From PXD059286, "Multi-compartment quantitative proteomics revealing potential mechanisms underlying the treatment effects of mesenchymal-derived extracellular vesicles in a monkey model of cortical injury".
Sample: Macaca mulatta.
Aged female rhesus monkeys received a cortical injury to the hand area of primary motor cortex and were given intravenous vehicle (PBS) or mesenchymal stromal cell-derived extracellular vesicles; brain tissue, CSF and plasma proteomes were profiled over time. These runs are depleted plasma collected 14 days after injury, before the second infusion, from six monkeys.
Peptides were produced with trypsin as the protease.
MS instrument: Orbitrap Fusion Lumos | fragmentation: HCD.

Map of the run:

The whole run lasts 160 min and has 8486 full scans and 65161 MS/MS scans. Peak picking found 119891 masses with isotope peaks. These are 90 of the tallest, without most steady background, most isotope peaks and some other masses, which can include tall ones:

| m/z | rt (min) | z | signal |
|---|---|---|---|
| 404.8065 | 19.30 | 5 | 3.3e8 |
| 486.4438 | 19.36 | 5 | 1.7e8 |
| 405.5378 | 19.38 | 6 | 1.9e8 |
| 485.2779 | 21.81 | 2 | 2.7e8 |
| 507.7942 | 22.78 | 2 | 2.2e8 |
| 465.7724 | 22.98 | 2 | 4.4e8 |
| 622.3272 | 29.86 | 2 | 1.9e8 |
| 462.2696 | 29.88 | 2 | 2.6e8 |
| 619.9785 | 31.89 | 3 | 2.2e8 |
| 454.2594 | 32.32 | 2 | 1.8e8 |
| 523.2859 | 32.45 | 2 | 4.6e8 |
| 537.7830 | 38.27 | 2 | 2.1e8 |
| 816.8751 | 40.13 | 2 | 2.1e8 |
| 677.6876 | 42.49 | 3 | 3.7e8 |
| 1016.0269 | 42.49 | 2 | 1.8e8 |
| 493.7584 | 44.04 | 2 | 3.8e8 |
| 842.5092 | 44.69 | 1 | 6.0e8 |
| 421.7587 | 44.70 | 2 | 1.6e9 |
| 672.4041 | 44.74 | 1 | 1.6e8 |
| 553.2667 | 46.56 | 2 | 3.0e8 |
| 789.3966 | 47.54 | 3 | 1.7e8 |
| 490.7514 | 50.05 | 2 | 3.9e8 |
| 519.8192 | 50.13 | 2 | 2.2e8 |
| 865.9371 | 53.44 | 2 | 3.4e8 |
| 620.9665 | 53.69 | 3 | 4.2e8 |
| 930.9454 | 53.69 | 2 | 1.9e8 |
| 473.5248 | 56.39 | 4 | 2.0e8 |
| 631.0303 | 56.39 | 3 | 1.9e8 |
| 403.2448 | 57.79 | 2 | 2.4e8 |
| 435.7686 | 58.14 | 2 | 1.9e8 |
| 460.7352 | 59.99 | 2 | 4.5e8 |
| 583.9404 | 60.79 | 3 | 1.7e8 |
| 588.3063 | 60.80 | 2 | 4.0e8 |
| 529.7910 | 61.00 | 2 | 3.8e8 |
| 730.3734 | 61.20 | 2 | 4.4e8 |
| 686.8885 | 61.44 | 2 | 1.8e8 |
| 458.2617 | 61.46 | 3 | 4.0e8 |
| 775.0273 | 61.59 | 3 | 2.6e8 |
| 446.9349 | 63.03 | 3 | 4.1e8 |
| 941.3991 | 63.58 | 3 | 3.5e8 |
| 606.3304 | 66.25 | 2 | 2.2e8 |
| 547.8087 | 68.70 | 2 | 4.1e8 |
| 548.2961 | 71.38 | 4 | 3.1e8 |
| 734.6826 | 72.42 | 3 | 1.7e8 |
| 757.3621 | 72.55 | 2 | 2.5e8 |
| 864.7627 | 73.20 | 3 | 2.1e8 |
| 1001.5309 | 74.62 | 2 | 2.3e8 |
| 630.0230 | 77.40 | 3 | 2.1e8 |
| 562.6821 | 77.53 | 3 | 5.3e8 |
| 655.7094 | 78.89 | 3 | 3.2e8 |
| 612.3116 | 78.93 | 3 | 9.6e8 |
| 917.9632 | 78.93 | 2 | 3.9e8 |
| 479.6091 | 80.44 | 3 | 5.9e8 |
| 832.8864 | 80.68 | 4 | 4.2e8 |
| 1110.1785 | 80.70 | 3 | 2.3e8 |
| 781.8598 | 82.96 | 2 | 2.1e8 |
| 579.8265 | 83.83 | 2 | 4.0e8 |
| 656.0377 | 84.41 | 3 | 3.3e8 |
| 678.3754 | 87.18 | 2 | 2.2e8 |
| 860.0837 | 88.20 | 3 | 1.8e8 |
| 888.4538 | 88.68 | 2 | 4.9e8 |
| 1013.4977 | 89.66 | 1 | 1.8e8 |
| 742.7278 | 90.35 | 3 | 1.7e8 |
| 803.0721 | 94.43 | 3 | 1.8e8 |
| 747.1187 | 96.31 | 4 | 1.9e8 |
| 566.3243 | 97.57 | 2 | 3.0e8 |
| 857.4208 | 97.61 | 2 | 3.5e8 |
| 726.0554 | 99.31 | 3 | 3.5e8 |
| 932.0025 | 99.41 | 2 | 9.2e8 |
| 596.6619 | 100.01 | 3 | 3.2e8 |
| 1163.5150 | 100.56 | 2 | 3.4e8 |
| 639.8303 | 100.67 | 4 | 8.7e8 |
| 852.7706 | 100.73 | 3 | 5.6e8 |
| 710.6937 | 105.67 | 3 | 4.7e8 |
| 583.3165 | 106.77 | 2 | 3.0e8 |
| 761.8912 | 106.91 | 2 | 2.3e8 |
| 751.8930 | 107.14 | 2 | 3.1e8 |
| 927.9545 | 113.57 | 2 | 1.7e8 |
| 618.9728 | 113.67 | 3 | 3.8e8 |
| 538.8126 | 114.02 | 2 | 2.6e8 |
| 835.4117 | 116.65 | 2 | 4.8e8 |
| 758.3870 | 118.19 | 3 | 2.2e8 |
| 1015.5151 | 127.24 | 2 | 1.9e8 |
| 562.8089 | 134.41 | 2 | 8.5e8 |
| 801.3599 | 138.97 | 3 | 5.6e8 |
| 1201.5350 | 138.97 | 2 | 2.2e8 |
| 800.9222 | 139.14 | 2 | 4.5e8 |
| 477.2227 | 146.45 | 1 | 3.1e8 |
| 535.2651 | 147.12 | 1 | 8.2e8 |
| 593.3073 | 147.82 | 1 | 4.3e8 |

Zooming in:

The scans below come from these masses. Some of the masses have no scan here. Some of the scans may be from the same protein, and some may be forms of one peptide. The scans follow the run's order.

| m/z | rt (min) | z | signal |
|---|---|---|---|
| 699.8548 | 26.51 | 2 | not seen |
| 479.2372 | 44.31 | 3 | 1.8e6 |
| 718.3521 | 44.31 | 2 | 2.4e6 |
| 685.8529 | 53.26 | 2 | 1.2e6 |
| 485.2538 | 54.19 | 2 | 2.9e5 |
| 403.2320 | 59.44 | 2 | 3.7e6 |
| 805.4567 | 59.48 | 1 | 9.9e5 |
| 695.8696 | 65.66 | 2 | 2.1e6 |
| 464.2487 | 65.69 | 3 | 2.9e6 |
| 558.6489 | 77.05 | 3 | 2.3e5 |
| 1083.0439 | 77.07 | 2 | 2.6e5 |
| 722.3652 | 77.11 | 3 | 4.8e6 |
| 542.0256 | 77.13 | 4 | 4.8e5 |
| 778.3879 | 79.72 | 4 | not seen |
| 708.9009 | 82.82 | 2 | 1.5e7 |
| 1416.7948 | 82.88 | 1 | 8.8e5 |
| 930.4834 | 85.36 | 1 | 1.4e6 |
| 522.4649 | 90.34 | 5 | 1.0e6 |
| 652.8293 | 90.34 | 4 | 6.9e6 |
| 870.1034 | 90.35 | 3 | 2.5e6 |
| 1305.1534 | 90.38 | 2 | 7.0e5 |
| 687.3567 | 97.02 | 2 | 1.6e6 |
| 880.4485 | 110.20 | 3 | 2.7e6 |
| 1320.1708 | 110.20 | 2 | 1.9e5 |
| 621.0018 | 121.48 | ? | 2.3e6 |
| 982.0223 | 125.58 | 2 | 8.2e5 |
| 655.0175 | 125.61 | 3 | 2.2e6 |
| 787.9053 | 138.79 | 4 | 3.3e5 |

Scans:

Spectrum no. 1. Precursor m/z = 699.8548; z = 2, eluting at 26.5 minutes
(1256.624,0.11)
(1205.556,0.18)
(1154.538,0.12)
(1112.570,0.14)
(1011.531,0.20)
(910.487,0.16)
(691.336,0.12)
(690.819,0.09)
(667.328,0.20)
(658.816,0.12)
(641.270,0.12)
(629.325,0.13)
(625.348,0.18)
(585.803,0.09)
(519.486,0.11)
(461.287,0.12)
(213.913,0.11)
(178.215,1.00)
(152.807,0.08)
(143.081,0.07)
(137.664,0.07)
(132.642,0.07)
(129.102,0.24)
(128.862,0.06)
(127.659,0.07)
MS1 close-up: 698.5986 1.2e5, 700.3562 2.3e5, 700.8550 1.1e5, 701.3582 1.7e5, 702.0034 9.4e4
Labelled peaks: 461.287: y3 +KWK, 1011.531: y8, 1112.570: y9 +T, 1256.624: y11 +SG, 143.081: b2 +AA, 129.102: y1-H2O, 691.336: p-NH3²⁺
Proposed peptide: AASGTTGTYQKWK
Posterior probability: 90%
Source protein: Apolipoprotein B-100 (APOB, F7CEU1)

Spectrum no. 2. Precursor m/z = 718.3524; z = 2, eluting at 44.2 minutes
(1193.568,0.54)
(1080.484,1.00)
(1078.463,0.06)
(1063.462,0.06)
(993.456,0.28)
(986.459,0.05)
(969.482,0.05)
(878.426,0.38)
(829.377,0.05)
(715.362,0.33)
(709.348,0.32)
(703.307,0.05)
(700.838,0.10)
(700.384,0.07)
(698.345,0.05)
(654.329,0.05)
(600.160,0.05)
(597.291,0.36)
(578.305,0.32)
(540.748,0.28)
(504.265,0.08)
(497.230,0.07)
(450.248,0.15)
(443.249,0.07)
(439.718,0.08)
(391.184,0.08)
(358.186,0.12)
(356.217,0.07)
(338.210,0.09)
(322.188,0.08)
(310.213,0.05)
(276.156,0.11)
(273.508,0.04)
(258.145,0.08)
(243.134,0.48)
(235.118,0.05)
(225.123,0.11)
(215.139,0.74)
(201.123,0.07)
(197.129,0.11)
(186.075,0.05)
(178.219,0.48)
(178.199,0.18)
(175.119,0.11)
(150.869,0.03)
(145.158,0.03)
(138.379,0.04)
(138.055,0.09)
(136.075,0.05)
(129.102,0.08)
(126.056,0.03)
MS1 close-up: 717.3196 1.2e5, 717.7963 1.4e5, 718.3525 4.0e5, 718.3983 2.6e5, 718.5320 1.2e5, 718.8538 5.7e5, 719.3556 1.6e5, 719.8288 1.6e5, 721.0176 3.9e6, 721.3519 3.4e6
Labelled peaks: 175.119: y1 +R, 322.188: y2 +F, 450.248: y3 +Q, 578.305: y4 +Q, 715.362: y5 +H, 358.186: y5²⁺, 878.426: y6 +Y, 439.718: y6²⁺, 993.456: y7 +D, 497.230: y7²⁺, 1080.484: y8 +S, 540.748: y8²⁺, 1193.568: y9 +I, 597.291: y9²⁺, 243.134: b2 +EI, 356.217: b3 +I, 443.249: b4 +S, 986.459: b8, 698.345: y5-NH3, 1063.462: y8-NH3, 225.123: b2-H2O, 338.210: b3-H2O, 215.139: a2, 709.348: p-H2O²⁺, 201.123: int. IS, 136.075: immonium Y
Proposed peptide: EIISDYHQQFR
Posterior probability: 99%
Source protein: Apolipoprotein B-100 (APOB, F7CEU1)

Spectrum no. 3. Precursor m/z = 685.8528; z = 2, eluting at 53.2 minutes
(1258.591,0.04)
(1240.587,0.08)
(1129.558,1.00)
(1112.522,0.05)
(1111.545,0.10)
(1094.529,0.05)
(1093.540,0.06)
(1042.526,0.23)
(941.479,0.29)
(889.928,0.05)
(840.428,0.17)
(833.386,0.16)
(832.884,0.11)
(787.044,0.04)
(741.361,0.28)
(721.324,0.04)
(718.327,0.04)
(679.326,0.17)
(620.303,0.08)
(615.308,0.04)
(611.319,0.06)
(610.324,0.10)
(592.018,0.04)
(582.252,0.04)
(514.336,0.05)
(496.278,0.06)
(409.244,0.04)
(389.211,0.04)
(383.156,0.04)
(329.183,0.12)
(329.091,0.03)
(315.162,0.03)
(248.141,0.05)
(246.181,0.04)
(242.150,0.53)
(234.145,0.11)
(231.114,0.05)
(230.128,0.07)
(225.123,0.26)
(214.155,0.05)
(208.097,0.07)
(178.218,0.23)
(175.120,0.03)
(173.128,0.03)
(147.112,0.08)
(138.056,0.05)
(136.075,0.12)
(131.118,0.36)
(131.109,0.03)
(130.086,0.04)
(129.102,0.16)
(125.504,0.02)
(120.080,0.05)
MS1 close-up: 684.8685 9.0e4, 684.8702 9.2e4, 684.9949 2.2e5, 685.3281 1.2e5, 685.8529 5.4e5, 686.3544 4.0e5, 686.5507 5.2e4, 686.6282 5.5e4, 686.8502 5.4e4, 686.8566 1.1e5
Labelled peaks: 147.112: y1 +K, 246.181: y2 +V, 409.244: y3 +Y, 496.278: y4 +S, 610.324: y5 +N, 741.361: y6 +M, 840.428: y7 +V, 941.479: y8 +T, 1042.526: y9 +T, 1129.558: y10 +S, 242.150: b2 +LQ, 329.183: b3 +S, 129.102: y1-H2O, 130.086: y1-NH3, 1111.545: y10-H2O, 1112.522: y10-NH3, 1240.587: y11-NH3, 620.303: y11-H2O²⁺, 225.123: b2-NH3, 214.155: a2, 136.075: immonium Y
Proposed peptide: LQSTTVMNSYVK
Posterior probability: 99%
Source protein: Apolipoprotein B-100 (APOB, F7CEU1)

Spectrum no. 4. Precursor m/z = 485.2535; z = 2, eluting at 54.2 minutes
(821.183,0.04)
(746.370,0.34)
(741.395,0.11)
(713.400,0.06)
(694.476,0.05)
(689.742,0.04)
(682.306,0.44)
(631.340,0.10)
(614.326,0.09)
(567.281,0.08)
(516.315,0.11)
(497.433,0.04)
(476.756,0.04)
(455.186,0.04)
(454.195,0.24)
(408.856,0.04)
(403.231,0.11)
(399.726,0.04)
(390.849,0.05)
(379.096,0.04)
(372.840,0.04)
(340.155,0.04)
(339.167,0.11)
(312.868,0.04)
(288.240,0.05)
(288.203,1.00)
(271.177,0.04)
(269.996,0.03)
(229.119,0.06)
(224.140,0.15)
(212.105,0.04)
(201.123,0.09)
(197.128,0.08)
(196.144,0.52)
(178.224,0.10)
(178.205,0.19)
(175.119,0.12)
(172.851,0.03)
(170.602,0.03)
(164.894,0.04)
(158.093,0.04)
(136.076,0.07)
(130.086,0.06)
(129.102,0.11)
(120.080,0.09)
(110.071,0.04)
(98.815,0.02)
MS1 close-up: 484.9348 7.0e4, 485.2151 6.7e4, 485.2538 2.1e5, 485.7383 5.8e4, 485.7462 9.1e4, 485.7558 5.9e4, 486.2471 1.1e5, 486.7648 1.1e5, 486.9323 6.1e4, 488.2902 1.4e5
Labelled peaks: none made
Proposed peptide: no confident match

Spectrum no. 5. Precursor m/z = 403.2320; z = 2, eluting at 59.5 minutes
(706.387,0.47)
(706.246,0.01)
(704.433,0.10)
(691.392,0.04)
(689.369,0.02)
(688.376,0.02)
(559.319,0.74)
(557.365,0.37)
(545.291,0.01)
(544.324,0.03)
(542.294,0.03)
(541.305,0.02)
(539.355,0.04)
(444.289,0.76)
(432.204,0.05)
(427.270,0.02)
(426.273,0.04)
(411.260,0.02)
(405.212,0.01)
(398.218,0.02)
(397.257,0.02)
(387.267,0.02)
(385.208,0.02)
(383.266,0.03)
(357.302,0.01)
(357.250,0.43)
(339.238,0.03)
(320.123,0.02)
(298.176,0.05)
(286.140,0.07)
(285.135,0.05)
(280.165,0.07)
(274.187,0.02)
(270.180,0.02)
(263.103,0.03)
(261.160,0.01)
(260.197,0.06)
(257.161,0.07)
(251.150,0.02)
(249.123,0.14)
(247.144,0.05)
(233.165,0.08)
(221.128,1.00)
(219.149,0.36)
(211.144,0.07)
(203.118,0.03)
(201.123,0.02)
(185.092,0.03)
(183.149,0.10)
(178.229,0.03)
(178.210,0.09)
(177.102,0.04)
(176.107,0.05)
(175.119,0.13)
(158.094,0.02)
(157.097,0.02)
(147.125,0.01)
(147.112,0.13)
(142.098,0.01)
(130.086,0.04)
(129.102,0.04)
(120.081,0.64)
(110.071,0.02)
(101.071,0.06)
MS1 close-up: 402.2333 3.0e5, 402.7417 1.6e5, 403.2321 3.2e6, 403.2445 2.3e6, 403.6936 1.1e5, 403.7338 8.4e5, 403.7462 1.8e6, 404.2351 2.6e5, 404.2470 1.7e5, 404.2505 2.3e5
Labelled peaks: 175.119: y1 +R, 274.187: y2 +V, 387.267: y3 +L, 444.289: y4 +G, 559.319: y5 +D, 280.165: y5²⁺, 706.387: y6 +F, 247.144: b2 +VF, 158.094: y1-NH3, 257.161: y2-NH3, 427.270: y4-NH3, 541.305: y5-H2O, 542.294: y5-NH3, 688.376: y6-H2O, 219.149: a2, 263.103: int. FD, 270.180: int. GLV, 286.140: int. DGL, 320.123: int. FDG, 385.208: int. DGLV, 120.081: immonium F
Proposed peptide: VFDGLVR
Posterior probability: 99%
Source protein: Apolipoprotein B-100 (APOB, F7CEU1)

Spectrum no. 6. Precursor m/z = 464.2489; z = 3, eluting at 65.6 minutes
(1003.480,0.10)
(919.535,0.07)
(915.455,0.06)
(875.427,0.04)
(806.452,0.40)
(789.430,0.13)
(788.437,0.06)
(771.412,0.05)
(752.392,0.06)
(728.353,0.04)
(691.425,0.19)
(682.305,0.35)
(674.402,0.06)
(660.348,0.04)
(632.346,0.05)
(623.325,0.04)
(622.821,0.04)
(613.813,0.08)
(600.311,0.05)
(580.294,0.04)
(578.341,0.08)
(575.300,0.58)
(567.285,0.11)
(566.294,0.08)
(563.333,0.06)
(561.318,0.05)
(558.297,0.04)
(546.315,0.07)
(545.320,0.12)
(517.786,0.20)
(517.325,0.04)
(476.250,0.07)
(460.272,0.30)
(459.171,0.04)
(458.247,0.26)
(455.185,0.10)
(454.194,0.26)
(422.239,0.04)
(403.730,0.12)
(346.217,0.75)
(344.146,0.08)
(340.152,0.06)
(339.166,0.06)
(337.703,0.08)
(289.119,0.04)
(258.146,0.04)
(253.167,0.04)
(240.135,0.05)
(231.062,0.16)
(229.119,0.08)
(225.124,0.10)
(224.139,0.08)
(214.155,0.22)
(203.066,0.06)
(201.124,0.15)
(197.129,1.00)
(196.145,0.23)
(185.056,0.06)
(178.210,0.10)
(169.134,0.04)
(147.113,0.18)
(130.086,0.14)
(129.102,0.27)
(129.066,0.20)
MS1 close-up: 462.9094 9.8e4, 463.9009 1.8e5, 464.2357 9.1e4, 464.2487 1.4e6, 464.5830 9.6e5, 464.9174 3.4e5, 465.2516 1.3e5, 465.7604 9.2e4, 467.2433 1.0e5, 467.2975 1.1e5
Labelled peaks: 147.113: y1 +K, 422.239: y3 +FQ, 578.341: y4 +R, 691.425: y5 +L, 346.217: y5²⁺, 806.452: y6 +D, 403.730: y6²⁺, 919.535: y7 +I, 460.272: y7²⁺, 517.786: y8²⁺ +D, 575.300: y9²⁺ +D, 622.821: b10²⁺, 129.102: y1-H2O, 130.086: y1-NH3, 258.146: y2-NH3, 561.318: y4-NH3, 674.402: y5-NH3, 337.703: y5-NH3²⁺, 788.437: y6-H2O, 789.430: y6-NH3, 566.294: y9-H2O²⁺, 623.325: y10-NH3²⁺, 224.139: b2-H2O, 225.124: b2-NH3, 339.166: b3-H2O, 340.152: b3-NH3, 454.194: b4-H2O, 682.305: b6-H2O, 476.250: b8-H2O²⁺, 613.813: b10-H2O²⁺, 214.155: a2, 458.247: p-H2O³⁺, 201.124: int. ID-CO, 203.066: int. DD-CO, 229.119: int. ID, 231.062: int. DD, 344.146: int. IDD, 459.171: int. DDID, 545.320: int. LRFQ
Proposed peptide: QIDDIDLRFQK
Posterior probability: 99%
Source protein: Apolipoprotein B-100 (APOB, F7CEU1)

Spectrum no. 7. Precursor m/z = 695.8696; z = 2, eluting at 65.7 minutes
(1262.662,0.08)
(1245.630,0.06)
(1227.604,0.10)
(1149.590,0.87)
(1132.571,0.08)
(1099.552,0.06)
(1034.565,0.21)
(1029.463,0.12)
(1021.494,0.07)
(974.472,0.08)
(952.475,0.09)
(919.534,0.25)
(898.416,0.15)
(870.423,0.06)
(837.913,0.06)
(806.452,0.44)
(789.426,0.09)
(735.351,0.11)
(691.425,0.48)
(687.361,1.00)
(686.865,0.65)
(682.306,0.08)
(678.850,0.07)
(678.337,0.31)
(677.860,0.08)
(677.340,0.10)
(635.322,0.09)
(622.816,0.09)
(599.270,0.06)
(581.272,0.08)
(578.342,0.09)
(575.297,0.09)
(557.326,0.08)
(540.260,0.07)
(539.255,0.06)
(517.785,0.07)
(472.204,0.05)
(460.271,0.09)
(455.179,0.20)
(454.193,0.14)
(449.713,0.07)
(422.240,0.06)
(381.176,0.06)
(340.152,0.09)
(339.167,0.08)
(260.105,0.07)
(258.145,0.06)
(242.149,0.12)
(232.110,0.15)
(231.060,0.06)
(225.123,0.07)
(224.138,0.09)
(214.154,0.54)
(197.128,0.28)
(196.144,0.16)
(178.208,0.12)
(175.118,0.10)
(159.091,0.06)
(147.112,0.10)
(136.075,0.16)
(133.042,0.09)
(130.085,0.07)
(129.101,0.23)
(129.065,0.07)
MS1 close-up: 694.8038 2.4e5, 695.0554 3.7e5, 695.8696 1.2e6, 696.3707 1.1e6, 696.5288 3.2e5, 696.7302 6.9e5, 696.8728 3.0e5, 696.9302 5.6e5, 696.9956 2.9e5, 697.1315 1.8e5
The same neutral mass as scan 6, in a different charge state and at about the same time. Recurring here: scan 6's y3, y4, y5, y6, y7, y7²⁺, y8²⁺ and y9²⁺.
Labelled peaks: 147.112: y1 +K, 422.240: y3 +FQ, 578.342: y4 +R, 691.425: y5 +L, 806.452: y6 +D, 919.534: y7 +I, 460.271: y7²⁺, 1034.565: y8 +D, 517.785: y8²⁺, 1149.590: y9 +D, 575.297: y9²⁺, 1262.662: y10 +I, 242.149: b2 +QI, 472.204: b4 +DD, 622.816: b10²⁺, 129.101: y1-H2O, 130.085: y1-NH3, 258.145: y2-NH3, 789.426: y6-NH3, 1132.571: y9-NH3, 224.138: b2-H2O, 225.123: b2-NH3, 339.167: b3-H2O, 340.152: b3-NH3, 454.193: b4-H2O, 455.179: b4-NH3, 682.306: b6-H2O, 952.475: b8-NH3, 1227.604: b10-NH3, 214.154: a2, 686.865: p-H2O²⁺, 687.361: p-NH3²⁺, 231.060: int. DD
Proposed peptide: QIDDIDLRFQK
Posterior probability: 99%
Source protein: Apolipoprotein B-100 (APOB, F7CEU1)
Probably co-isolated: RPHETGGYMLEC(cam)VC(cam)LGNGKGEWTC(cam)KPIAEK/5 at m/z 696.33, with 557.326: y5, 735.351: b7, 898.416: b8, 1029.463: b9

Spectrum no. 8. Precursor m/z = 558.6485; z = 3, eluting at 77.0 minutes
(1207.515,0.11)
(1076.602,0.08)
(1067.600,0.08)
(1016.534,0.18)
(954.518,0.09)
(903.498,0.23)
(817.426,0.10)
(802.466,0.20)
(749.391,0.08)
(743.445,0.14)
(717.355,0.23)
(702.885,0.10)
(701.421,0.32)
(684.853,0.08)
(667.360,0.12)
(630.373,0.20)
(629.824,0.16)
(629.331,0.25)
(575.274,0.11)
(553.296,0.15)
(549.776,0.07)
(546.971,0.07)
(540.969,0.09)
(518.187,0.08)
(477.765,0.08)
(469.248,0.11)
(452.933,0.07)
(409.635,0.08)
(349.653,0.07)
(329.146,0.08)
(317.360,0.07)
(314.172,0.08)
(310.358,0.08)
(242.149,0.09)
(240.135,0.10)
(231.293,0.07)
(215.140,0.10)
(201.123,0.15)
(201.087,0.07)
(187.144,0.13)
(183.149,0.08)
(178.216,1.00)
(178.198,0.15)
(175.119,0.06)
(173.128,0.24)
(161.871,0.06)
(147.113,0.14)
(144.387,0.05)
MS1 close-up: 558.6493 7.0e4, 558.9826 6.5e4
Labelled peaks: 147.113: y1 +K, 187.144: y3²⁺ +II, 701.421: y6 +AQE, 802.466: y7 +T, 240.135: b2-H2O, 553.296: b5-H2O, 667.360: b6-NH3, 314.172: int. IAE, 329.146: int. AQE
Proposed peptide: EKIAELSTTAQEIIK
Posterior probability: 90%
Source protein: Apolipoprotein B-100 (APOB, F7CEU1)

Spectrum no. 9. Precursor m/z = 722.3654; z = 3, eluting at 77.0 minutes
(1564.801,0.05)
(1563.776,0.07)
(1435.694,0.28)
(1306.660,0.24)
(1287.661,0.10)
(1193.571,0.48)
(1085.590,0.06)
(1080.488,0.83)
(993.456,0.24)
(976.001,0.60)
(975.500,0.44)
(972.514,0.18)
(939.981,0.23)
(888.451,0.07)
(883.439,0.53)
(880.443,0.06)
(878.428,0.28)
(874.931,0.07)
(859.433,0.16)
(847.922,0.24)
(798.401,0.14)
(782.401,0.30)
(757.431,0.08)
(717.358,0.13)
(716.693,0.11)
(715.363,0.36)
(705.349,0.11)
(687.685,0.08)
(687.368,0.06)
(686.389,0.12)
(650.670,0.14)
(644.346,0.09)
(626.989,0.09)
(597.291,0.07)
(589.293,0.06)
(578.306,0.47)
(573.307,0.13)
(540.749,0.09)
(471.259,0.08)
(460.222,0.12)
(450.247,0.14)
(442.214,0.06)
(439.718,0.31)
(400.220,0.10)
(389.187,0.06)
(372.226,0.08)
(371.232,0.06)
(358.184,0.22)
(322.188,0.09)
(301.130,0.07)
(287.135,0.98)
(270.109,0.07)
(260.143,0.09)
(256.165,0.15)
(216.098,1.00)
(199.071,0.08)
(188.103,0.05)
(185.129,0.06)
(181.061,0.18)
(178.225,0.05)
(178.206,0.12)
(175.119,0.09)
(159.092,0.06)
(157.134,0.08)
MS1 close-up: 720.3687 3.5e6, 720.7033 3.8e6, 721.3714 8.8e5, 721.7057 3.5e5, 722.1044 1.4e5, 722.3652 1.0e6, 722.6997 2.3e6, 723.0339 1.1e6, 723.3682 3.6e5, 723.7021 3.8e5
Relative to scan 2, the neutral mass is about 729.38 Da heavier. The peaks in common include scan 2's y5²⁺, y6, y6²⁺, y7, y8, y8²⁺, y9 and y9²⁺. Moved by the same mass: that scan's b2 to 972.514 (b9 here).
Labelled peaks: 175.119: y1 +R, 322.188: y2 +F, 450.247: y3 +Q, 578.306: y4 +Q, 715.363: y5 +H, 358.184: y5²⁺, 878.428: y6 +Y, 439.718: y6²⁺, 993.456: y7 +D, 1080.488: y8 +S, 540.749: y8²⁺, 1193.571: y9 +I, 597.291: y9²⁺, 1306.660: y10 +I, 1435.694: y11 +E, 782.401: y12²⁺ +K, 847.922: y13²⁺ +M, 883.439: y14²⁺ +A, 939.981: y15²⁺ +I, 626.989: y15³⁺, 975.500: y16²⁺ +A, 650.670: y16³⁺, 216.098: b2 +SQ, 287.135: b3 +A, 400.220: b4 +I, 471.259: b5 +A, 859.433: b8 +MKE, 972.514: b9 +I, 1287.661: b12 +ISD, 874.931: y14-NH3²⁺, 199.071: b2-NH3, 270.109: b3-NH3, 717.358: b13-NH3²⁺, 188.103: a2, 372.226: a4, 716.693: p-NH3³⁺, 157.134: int. AI-CO, 185.129: int. AI, 256.165: int. AIA, 260.143: int. MK, 301.130: int. YH, 371.232: int. KEI, 389.187: int. MKE, 460.222: int. AMKE, 976.001: y16²⁺ isotope
Proposed peptide: SQAIAMKEIISDYHQQFR
Posterior probability: 99%
Source protein: Apolipoprotein B-100 (APOB, F7CEU1)

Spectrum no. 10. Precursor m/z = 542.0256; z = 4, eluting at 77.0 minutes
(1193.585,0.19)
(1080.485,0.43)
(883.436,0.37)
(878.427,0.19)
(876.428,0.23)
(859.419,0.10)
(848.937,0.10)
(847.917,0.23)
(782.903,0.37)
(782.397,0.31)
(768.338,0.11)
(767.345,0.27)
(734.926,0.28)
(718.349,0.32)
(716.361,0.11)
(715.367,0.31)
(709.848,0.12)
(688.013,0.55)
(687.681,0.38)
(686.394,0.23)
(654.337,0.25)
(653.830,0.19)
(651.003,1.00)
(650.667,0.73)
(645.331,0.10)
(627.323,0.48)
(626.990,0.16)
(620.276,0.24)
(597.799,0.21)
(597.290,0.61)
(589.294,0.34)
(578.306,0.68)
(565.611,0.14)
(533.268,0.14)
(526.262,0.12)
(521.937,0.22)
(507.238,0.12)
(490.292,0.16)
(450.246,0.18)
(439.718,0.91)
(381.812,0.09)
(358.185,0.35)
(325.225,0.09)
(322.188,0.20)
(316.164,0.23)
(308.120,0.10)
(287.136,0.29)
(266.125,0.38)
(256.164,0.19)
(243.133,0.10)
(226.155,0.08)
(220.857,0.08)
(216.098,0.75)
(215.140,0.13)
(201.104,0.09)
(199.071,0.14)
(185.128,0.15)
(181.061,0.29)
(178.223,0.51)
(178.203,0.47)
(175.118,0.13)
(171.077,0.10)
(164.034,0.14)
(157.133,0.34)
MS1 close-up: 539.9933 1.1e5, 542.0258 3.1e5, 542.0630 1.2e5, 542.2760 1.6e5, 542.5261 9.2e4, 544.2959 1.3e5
The same neutral mass as scan 9, at another charge and at about the same time. The peaks in common include that scan's y6²⁺, y8, y9²⁺, y12²⁺, y13²⁺, y14²⁺, y15³⁺ and y16³⁺.
Labelled peaks: 175.118: y1 +R, 322.188: y2 +F, 450.246: y3 +Q, 578.306: y4 +Q, 715.367: y5 +H, 358.185: y5²⁺, 878.427: y6 +Y, 439.718: y6²⁺, 1080.485: y8 +SD, 597.290: y9²⁺ +I, 653.830: y10²⁺ +I, 718.349: y11²⁺ +E, 782.397: y12²⁺ +K, 521.937: y12³⁺, 847.917: y13²⁺ +M, 565.611: y13³⁺, 883.436: y14²⁺ +A, 589.294: y14³⁺, 626.990: y15³⁺ +I, 650.667: y16³⁺ +A, 216.098: b2 +SQ, 287.136: b3 +A, 709.848: y11-NH3²⁺, 199.071: b2-NH3, 157.133: int. AI-CO, 185.128: int. AI, 215.140: int. EI-CO, 243.133: int. EI, 256.164: int. AIA, 266.125: int. HQ, 651.003: y16³⁺ isotope, 654.337: y10²⁺ isotope, 782.903: y12²⁺ isotope
Proposed peptide: SQAIAMKEIISDYHQQFR
Posterior probability: 99%
Source protein: Apolipoprotein B-100 (APOB, F7CEU1)

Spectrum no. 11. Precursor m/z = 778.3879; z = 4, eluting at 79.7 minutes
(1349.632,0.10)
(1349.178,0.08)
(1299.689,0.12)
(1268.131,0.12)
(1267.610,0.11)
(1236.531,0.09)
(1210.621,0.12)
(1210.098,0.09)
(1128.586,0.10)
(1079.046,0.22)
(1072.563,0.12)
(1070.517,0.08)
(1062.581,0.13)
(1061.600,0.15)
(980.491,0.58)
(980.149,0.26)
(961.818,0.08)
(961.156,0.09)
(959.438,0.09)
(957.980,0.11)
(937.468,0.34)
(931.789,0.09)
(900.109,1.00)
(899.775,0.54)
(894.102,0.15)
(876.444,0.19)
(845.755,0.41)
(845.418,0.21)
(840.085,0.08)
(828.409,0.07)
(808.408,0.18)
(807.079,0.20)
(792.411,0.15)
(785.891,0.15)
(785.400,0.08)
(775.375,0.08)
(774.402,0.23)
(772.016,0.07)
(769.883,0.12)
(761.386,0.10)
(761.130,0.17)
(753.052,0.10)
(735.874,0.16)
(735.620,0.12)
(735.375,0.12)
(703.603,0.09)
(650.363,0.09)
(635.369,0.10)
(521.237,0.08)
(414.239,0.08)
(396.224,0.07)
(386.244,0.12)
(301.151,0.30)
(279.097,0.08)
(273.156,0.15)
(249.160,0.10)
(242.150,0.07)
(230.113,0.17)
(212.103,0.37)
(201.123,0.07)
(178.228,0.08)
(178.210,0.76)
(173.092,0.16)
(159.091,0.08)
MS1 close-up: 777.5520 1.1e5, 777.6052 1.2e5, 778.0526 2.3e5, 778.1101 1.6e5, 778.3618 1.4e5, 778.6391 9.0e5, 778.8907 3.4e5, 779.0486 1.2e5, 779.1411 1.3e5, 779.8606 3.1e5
Labelled peaks: 1061.600: y10, 1299.689: y12 +HT, 650.363: y12²⁺, 876.444: y15²⁺ +HWE, 957.980: y16²⁺ +Y, 1079.046: y18²⁺ +NK, 1128.586: y19²⁺ +V, 1210.098: y20²⁺ +Y, 807.079: y20³⁺, 1267.610: y21²⁺ +D, 845.418: y21³⁺, 1349.178: y22²⁺ +Y, 899.775: y22³⁺, 937.468: y23³⁺ +L, 961.156: y24³⁺ +A, 980.149: y25³⁺ +G, 173.092: b2 +AT, 230.113: b3 +G, 301.151: b4 +A, 414.239: b5 +L, 1070.517: y18-NH3²⁺, 212.103: b3-H2O, 396.224: b5-H2O, 273.156: a4, 242.150: int. GAL, 159.091: immonium W, 845.755: y21³⁺ isotope, 900.109: y22³⁺ isotope, 980.491: y25³⁺ isotope
Proposed peptide: ATGALYDYVNKYHWEHTGLTLREASSK
Posterior probability: 90%
Source protein: Apolipoprotein B-100 (APOB, F7CEU1)

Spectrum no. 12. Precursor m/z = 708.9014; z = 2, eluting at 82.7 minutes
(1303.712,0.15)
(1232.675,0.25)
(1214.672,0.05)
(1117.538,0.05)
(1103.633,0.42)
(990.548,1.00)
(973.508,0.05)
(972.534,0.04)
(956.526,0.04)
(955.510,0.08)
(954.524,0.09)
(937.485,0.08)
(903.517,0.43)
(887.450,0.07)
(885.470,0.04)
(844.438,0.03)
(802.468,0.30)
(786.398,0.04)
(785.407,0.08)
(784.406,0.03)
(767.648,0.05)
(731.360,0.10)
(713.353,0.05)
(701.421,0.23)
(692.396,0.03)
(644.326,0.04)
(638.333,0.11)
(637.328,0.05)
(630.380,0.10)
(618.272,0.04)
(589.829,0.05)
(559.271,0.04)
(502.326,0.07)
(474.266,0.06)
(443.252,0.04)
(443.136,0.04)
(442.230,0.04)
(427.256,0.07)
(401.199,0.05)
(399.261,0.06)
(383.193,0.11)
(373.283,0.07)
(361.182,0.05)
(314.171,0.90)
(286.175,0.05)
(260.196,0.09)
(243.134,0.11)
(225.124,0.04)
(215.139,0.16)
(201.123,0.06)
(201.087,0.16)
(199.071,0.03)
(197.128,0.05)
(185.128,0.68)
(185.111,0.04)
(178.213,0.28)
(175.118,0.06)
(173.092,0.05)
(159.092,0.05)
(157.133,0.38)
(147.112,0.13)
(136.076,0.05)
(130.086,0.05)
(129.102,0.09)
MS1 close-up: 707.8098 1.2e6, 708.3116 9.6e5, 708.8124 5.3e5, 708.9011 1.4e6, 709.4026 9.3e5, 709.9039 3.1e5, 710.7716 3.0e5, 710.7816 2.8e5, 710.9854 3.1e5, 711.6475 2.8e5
Against scan 8, the neutral mass is about 257.14 Da lighter. The peaks in common include scan 8's y1, y6 and y7.
Labelled peaks: 147.112: y1 +K, 260.196: y2 +I, 373.283: y3 +I, 502.326: y4 +E, 630.380: y5 +Q, 701.421: y6 +A, 802.468: y7 +T, 903.517: y8 +T, 990.548: y9 +S, 1103.633: y10 +L, 1232.675: y11 +E, 1303.712: y12 +A, 185.128: b2 +IA, 314.171: b3 +E, 427.256: b4 +L, 129.102: y1-H2O, 130.086: y1-NH3, 443.252: y8-H2O²⁺, 972.534: y9-H2O, 1214.672: y11-H2O, 157.133: a2, 286.175: a3, 399.261: a4, 173.092: int. TA, 201.087: int. AE, 201.123: int. LS, 215.139: int. EL-CO, 225.124: int. EL-H2O, 243.134: int. EL, 442.230: int. AQEI
Proposed peptide: IAELSTTAQEIIK
Posterior probability: 99%
Source protein: Apolipoprotein B-100 (APOB, F7CEU1)

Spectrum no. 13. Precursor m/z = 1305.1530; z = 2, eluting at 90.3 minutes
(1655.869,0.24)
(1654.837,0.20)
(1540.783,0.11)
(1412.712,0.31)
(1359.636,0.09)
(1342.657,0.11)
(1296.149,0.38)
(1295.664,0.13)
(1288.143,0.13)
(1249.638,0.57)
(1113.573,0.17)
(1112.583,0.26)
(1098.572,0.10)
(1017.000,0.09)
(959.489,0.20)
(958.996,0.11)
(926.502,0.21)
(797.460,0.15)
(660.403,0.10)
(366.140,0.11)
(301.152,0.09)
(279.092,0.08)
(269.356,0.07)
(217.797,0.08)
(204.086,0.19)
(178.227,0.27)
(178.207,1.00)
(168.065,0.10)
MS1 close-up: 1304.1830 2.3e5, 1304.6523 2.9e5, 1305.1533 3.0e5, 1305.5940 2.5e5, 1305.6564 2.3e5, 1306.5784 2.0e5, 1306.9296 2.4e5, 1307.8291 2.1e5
Labelled peaks: 660.403: y6, 797.460: y7 +H, 926.502: y8 +E, 1112.583: y9 +W, 1249.638: y10 +H, 1412.712: y11 +Y, 1540.783: y12 +K, 1654.837: y13 +N, 958.996: y15²⁺ +YV, 301.152: b4, 1296.149: p-NH3²⁺
Proposed peptide: ATGALYDYVNKYHWEHTGLTLR at M+1
Posterior probability: 90%
Source protein: Apolipoprotein B-100 (APOB, F7CEU1)

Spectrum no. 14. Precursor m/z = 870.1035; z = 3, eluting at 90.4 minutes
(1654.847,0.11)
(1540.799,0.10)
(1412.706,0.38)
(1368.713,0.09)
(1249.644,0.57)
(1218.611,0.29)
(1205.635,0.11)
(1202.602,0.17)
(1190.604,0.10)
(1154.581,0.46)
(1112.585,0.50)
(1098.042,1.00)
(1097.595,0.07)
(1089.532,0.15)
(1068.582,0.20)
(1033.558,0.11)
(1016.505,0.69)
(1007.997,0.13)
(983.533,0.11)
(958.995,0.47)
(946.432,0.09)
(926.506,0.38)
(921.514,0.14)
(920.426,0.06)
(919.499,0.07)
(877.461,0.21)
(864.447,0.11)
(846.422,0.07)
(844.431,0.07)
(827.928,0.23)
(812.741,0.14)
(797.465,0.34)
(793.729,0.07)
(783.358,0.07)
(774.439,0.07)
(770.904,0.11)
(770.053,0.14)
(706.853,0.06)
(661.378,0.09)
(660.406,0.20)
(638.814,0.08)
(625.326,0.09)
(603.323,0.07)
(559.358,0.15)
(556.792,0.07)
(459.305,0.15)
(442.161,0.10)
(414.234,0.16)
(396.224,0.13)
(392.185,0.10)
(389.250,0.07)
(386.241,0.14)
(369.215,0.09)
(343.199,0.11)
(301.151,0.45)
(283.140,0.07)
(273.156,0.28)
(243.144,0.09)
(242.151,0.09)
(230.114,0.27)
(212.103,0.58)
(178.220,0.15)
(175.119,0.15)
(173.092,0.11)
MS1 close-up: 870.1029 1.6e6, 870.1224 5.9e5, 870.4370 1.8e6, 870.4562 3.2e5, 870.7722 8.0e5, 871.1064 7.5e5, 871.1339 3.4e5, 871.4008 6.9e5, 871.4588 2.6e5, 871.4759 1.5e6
Against scan 11, the neutral mass is about 502.23 Da lighter. Recurring here: that scan's b2, b3, b4 and b5. Shifted by that mass, divided by the ion's charge: that scan's y10 to 559.358 (y5 here), y12 to 797.465 (y7 here), y15²⁺ to 625.326 (y10²⁺ here), y16²⁺ to 706.853 (y11²⁺ here), y18²⁺ to 827.928 (y13²⁺ here).
Labelled peaks: 175.119: y1 +R, 389.250: y3 +TL, 559.358: y5 +GL, 660.406: y6 +T, 797.465: y7 +H, 926.506: y8 +E, 1112.585: y9 +W, 556.792: y9²⁺, 1249.644: y10 +H, 625.326: y10²⁺, 1412.706: y11 +Y, 706.853: y11²⁺, 1540.799: y12 +K, 770.904: y12²⁺, 1654.847: y13 +N, 827.928: y13²⁺, 877.461: y14²⁺ +V, 958.995: y15²⁺ +Y, 1016.505: y16²⁺ +D, 1098.042: y17²⁺ +Y, 1154.581: y18²⁺ +L, 793.729: y19³⁺ +A, 1218.611: y20²⁺ +G, 812.741: y20³⁺, 846.422: y21³⁺ +T, 173.092: b2 +AT, 230.114: b3 +G, 301.151: b4 +A, 414.234: b5 +L, 1007.997: y16-NH3²⁺, 1089.532: y17-NH3²⁺, 212.103: b3-H2O, 283.140: b4-H2O, 396.224: b5-H2O, 273.156: a4, 386.241: a5, 242.151: int. GAL, 243.144: int. NK, 343.199: int. TGAL, 392.185: int. LYD, 442.161: int. YDY
Proposed peptide: ATGALYDYVNKYHWEHTGLTLR
Posterior probability: 99%
Source protein: Apolipoprotein B-100 (APOB, F7CEU1)

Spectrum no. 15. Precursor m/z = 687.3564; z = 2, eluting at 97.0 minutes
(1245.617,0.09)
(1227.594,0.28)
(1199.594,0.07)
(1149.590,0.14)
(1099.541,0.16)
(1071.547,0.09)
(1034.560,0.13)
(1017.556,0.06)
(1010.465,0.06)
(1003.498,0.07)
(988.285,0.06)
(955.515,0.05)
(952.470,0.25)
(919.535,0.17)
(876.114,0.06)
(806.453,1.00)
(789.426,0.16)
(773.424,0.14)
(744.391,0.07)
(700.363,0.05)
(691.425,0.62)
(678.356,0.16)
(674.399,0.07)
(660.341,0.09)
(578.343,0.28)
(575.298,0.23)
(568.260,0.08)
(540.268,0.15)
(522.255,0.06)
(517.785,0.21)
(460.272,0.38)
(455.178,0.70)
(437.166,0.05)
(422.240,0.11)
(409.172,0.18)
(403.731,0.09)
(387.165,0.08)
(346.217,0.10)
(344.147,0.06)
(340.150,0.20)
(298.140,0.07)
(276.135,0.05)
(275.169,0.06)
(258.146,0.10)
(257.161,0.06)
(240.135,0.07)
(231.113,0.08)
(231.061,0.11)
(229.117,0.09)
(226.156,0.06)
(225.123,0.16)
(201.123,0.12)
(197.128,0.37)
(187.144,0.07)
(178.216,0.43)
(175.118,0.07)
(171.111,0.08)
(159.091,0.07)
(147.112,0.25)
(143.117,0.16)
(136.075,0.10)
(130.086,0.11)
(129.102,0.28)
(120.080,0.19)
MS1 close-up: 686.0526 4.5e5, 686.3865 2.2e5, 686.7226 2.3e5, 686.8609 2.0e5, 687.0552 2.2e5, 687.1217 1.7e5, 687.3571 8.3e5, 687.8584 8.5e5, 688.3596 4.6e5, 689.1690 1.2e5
Against scan 7, the neutral mass is about 17.03 Da lighter. The peaks in common include that scan's y5, y6, y7, y7²⁺, y8, y8²⁺, y9 and y9²⁺. Moved by the same mass: that scan's b2 to 225.123, b4 to 455.178.
Labelled peaks: 147.112: y1 +K, 275.169: y2 +Q, 422.240: y3 +F, 578.343: y4 +R, 691.425: y5 +L, 346.217: y5²⁺, 806.453: y6 +D, 403.731: y6²⁺, 919.535: y7 +I, 460.272: y7²⁺, 1034.560: y8 +D, 517.785: y8²⁺, 1149.590: y9 +D, 575.298: y9²⁺, 225.123: b2 +(pyro)-QI, 340.150: b3 +D, 455.178: b4 +D, 568.260: b5 +I, 952.470: b8 +DLR, 1099.541: b9 +F, 1227.594: b10 +Q, 129.102: y1-H2O, 130.086: y1-NH3, 257.161: y2-H2O, 258.146: y2-NH3, 674.399: y5-NH3, 789.426: y6-NH3, 437.166: b4-H2O, 197.128: a2, 540.268: a5, 1071.547: a9, 678.356: p-H2O²⁺, 201.123: int. ID-CO, 229.117: int. ID, 231.061: int. DD, 276.135: int. FQ, 344.147: int. IDD, 120.080: immonium F
Proposed peptide: (pyro)-QIDDIDLRFQK
Posterior probability: 99%
Source protein: Apolipoprotein B-100 (APOB, F7CEU1)

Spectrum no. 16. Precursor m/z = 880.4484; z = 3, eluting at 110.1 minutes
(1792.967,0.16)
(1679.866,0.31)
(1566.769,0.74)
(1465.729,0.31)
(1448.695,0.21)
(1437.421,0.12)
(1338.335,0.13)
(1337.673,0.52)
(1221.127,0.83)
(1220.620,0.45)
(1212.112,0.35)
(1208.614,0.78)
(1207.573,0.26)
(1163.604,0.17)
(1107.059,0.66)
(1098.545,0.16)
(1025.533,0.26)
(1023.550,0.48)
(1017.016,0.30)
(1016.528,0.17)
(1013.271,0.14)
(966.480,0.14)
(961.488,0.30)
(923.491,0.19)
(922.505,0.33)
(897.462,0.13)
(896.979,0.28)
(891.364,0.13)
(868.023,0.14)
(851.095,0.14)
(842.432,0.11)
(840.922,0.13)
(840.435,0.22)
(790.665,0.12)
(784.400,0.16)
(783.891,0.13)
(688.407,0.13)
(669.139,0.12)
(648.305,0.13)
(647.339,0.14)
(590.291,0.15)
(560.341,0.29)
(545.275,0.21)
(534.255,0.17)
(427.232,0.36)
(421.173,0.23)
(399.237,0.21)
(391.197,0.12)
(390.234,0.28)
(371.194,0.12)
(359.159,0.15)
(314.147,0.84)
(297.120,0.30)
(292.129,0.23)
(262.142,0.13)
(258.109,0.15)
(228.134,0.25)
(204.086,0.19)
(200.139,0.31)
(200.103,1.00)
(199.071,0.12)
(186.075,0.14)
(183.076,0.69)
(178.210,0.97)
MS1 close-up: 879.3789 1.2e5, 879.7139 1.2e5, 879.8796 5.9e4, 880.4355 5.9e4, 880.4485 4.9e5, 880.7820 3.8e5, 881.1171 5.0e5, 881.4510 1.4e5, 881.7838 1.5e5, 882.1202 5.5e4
Labelled peaks: 262.142: y2 +DK, 390.234: y3 +K, 560.341: y5 +GL, 688.407: y6 +Q, 922.505: y8 +SF, 1023.550: y9 +T, 1208.614: y11 +GQ, 1337.673: y12 +E, 1465.729: y13 +Q, 1566.769: y14 +T, 783.891: y14²⁺, 1679.866: y15 +L, 840.435: y15²⁺, 1792.967: y16 +L, 896.979: y16²⁺, 961.488: y17²⁺ +E, 1025.533: y18²⁺ +Q, 1107.059: y19²⁺ +Y, 1163.604: y20²⁺ +L, 1220.620: y21²⁺ +N, 200.103: b2 +AQ, 314.147: b3 +N, 427.232: b4 +L, 590.291: b5 +Y, 1448.695: y13-NH3, 1016.528: y18-H2O²⁺, 1017.016: y18-NH3²⁺, 1098.545: y19-NH3²⁺, 1212.112: y21-NH3²⁺, 183.076: b2-NH3, 297.120: b3-NH3, 399.237: a4, 200.139: int. NL-CO, 228.134: int. NL, 258.109: int. QE, 292.129: int. YQ, 359.159: int. TQE, 371.194: int. QEL, 391.197: int. NLY, 421.173: int. YQE, 534.255: int. LYQE, 784.400: y14²⁺ isotope, 1221.127: y21²⁺ isotope
Proposed peptide: AQNLYQELLTQEGQTSFQGLKDK
Posterior probability: 99%
Source protein: Apolipoprotein B-100 (APOB, F7CEU1)

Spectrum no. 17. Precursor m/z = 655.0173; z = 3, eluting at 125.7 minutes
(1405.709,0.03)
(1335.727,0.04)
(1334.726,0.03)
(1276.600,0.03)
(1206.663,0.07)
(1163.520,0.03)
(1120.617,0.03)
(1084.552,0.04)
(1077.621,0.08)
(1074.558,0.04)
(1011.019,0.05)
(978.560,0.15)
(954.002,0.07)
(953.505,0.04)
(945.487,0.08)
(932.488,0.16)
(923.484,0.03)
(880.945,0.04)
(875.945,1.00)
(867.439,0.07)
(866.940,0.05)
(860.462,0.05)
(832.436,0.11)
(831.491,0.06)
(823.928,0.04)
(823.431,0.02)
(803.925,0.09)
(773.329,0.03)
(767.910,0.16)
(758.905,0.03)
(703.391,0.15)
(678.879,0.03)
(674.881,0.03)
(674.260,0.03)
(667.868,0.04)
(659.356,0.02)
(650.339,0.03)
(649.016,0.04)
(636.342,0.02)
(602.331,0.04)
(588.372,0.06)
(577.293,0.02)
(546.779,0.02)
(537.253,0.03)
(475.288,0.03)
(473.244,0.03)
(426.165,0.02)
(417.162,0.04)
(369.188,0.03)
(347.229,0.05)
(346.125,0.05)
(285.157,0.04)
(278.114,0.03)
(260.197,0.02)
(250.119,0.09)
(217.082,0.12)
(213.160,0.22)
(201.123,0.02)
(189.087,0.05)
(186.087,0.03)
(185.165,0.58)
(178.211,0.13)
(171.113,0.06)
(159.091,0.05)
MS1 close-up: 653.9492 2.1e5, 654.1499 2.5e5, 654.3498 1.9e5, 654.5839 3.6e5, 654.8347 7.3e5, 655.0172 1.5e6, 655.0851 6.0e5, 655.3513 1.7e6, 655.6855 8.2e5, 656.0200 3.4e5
Labelled peaks: 260.197: y2 +LK, 347.229: y3 +S, 475.288: y4 +Q, 588.372: y5 +I, 703.391: y6 +D, 831.491: y7 +K, 978.560: y8 +F, 1077.621: y9 +V, 1206.663: y10 +E, 1334.726: y11 +Q, 667.868: y11²⁺, 767.910: y13²⁺ +EA, 832.436: y14²⁺ +E, 875.945: y15²⁺ +S, 932.488: y16²⁺ +L, 213.160: b2 +VL, 659.356: y11-NH3²⁺, 758.905: y13-H2O²⁺, 823.431: y14-H2O²⁺, 866.940: y15-H2O²⁺, 867.439: y15-NH3²⁺, 923.484: y16-H2O²⁺, 185.165: a2, 649.016: p-H2O³⁺, 189.087: int. SE-CO, 201.123: int. LS, 217.082: int. SE, 346.125: int. SEE, 417.162: int. SEEA, 823.928: y14-H2O²⁺ isotope, 1335.727: y11 isotope
Proposed peptide: VLSEEAQEVFKDIQSLK
Posterior probability: 99%
Source protein: Apolipoprotein B-100 (APOB, F7CEU1)

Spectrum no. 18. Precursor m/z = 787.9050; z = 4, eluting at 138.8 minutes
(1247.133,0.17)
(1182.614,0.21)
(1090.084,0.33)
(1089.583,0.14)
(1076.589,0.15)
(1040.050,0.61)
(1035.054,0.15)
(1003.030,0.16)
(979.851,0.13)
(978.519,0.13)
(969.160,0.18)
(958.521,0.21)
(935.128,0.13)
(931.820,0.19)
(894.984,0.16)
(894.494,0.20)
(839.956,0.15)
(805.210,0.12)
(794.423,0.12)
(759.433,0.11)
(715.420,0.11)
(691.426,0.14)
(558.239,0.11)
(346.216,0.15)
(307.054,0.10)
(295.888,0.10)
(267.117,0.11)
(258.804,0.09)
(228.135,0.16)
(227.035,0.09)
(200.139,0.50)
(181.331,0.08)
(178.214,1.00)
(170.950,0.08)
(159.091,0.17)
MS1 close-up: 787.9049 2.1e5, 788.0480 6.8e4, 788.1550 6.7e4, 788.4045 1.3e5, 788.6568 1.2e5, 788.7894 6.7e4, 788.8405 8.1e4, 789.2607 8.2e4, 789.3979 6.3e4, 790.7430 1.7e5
Labelled peaks: 691.426: y5, 346.216: y5²⁺, 894.494: y15²⁺, 958.521: y16²⁺ +Q, 1040.050: y17²⁺ +Y, 1089.583: y18²⁺ +V, 1182.614: y19²⁺ +W, 1247.133: y20²⁺ +E, 228.135: b2 +NL, 200.139: a2, 159.091: immonium W, 1090.084: y18²⁺ isotope
Proposed peptide: NLQNNAEWVYQGAIRQIDDIDLRFQK at M+1
Posterior probability: 90%
Source protein: Apolipoprotein B-100 (APOB, F7CEU1)

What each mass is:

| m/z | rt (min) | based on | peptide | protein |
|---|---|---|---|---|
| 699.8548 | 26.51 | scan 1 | AASGTTGTYQKWK | APOB |
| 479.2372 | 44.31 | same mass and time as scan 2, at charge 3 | EIISDYHQQFR | APOB |
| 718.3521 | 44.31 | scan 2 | EIISDYHQQFR | APOB |
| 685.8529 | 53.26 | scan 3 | LQSTTVMNSYVK | APOB |
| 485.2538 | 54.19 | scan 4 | unknown | - |
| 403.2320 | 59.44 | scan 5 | VFDGLVR | APOB |
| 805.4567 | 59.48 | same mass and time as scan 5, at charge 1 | VFDGLVR | APOB |
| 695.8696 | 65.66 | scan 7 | QIDDIDLRFQK | APOB |
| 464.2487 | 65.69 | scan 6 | QIDDIDLRFQK | APOB |
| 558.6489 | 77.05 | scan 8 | EKIAELSTTAQEIIK | APOB |
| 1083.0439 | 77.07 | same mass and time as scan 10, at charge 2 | SQAIAMKEIISDYHQQFR | APOB |
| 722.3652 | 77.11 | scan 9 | SQAIAMKEIISDYHQQFR | APOB |
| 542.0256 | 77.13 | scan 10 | SQAIAMKEIISDYHQQFR | APOB |
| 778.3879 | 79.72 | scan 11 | ATGALYDYVNKYHWEHTGLTLREASSK | APOB |
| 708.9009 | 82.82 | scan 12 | IAELSTTAQEIIK | APOB |
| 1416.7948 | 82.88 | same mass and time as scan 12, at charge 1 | IAELSTTAQEIIK | APOB |
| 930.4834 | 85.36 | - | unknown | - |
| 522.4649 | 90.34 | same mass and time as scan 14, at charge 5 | ATGALYDYVNKYHWEHTGLTLR | APOB |
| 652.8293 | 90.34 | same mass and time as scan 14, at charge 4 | ATGALYDYVNKYHWEHTGLTLR | APOB |
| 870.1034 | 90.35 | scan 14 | ATGALYDYVNKYHWEHTGLTLR | APOB |
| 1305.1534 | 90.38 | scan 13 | ATGALYDYVNKYHWEHTGLTLR at M+1 | APOB |
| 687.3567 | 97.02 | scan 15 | (pyro)-QIDDIDLRFQK | APOB |
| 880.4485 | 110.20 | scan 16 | AQNLYQELLTQEGQTSFQGLKDK | APOB |
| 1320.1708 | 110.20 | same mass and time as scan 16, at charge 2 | AQNLYQELLTQEGQTSFQGLKDK | APOB |
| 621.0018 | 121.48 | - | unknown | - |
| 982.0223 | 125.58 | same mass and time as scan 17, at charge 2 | VLSEEAQEVFKDIQSLK | APOB |
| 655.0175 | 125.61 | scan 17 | VLSEEAQEVFKDIQSLK | APOB |
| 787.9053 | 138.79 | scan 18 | NLQNNAEWVYQGAIRQIDDIDLRFQK at M+1 | APOB |

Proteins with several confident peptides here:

- Scans 1, 2, 3, 5, 6, 7, 8, 9, 10, 11, 12, 13, 14, 15, 16, 17 and 18: 13 peptides of Apolipoprotein B-100 (APOB, F7CEU1). These scans cover residues 4069-4095, 4099-4137, 4140-4169, 4267-4283, 4456-4488 and 4534-4545 of its 4555 residues.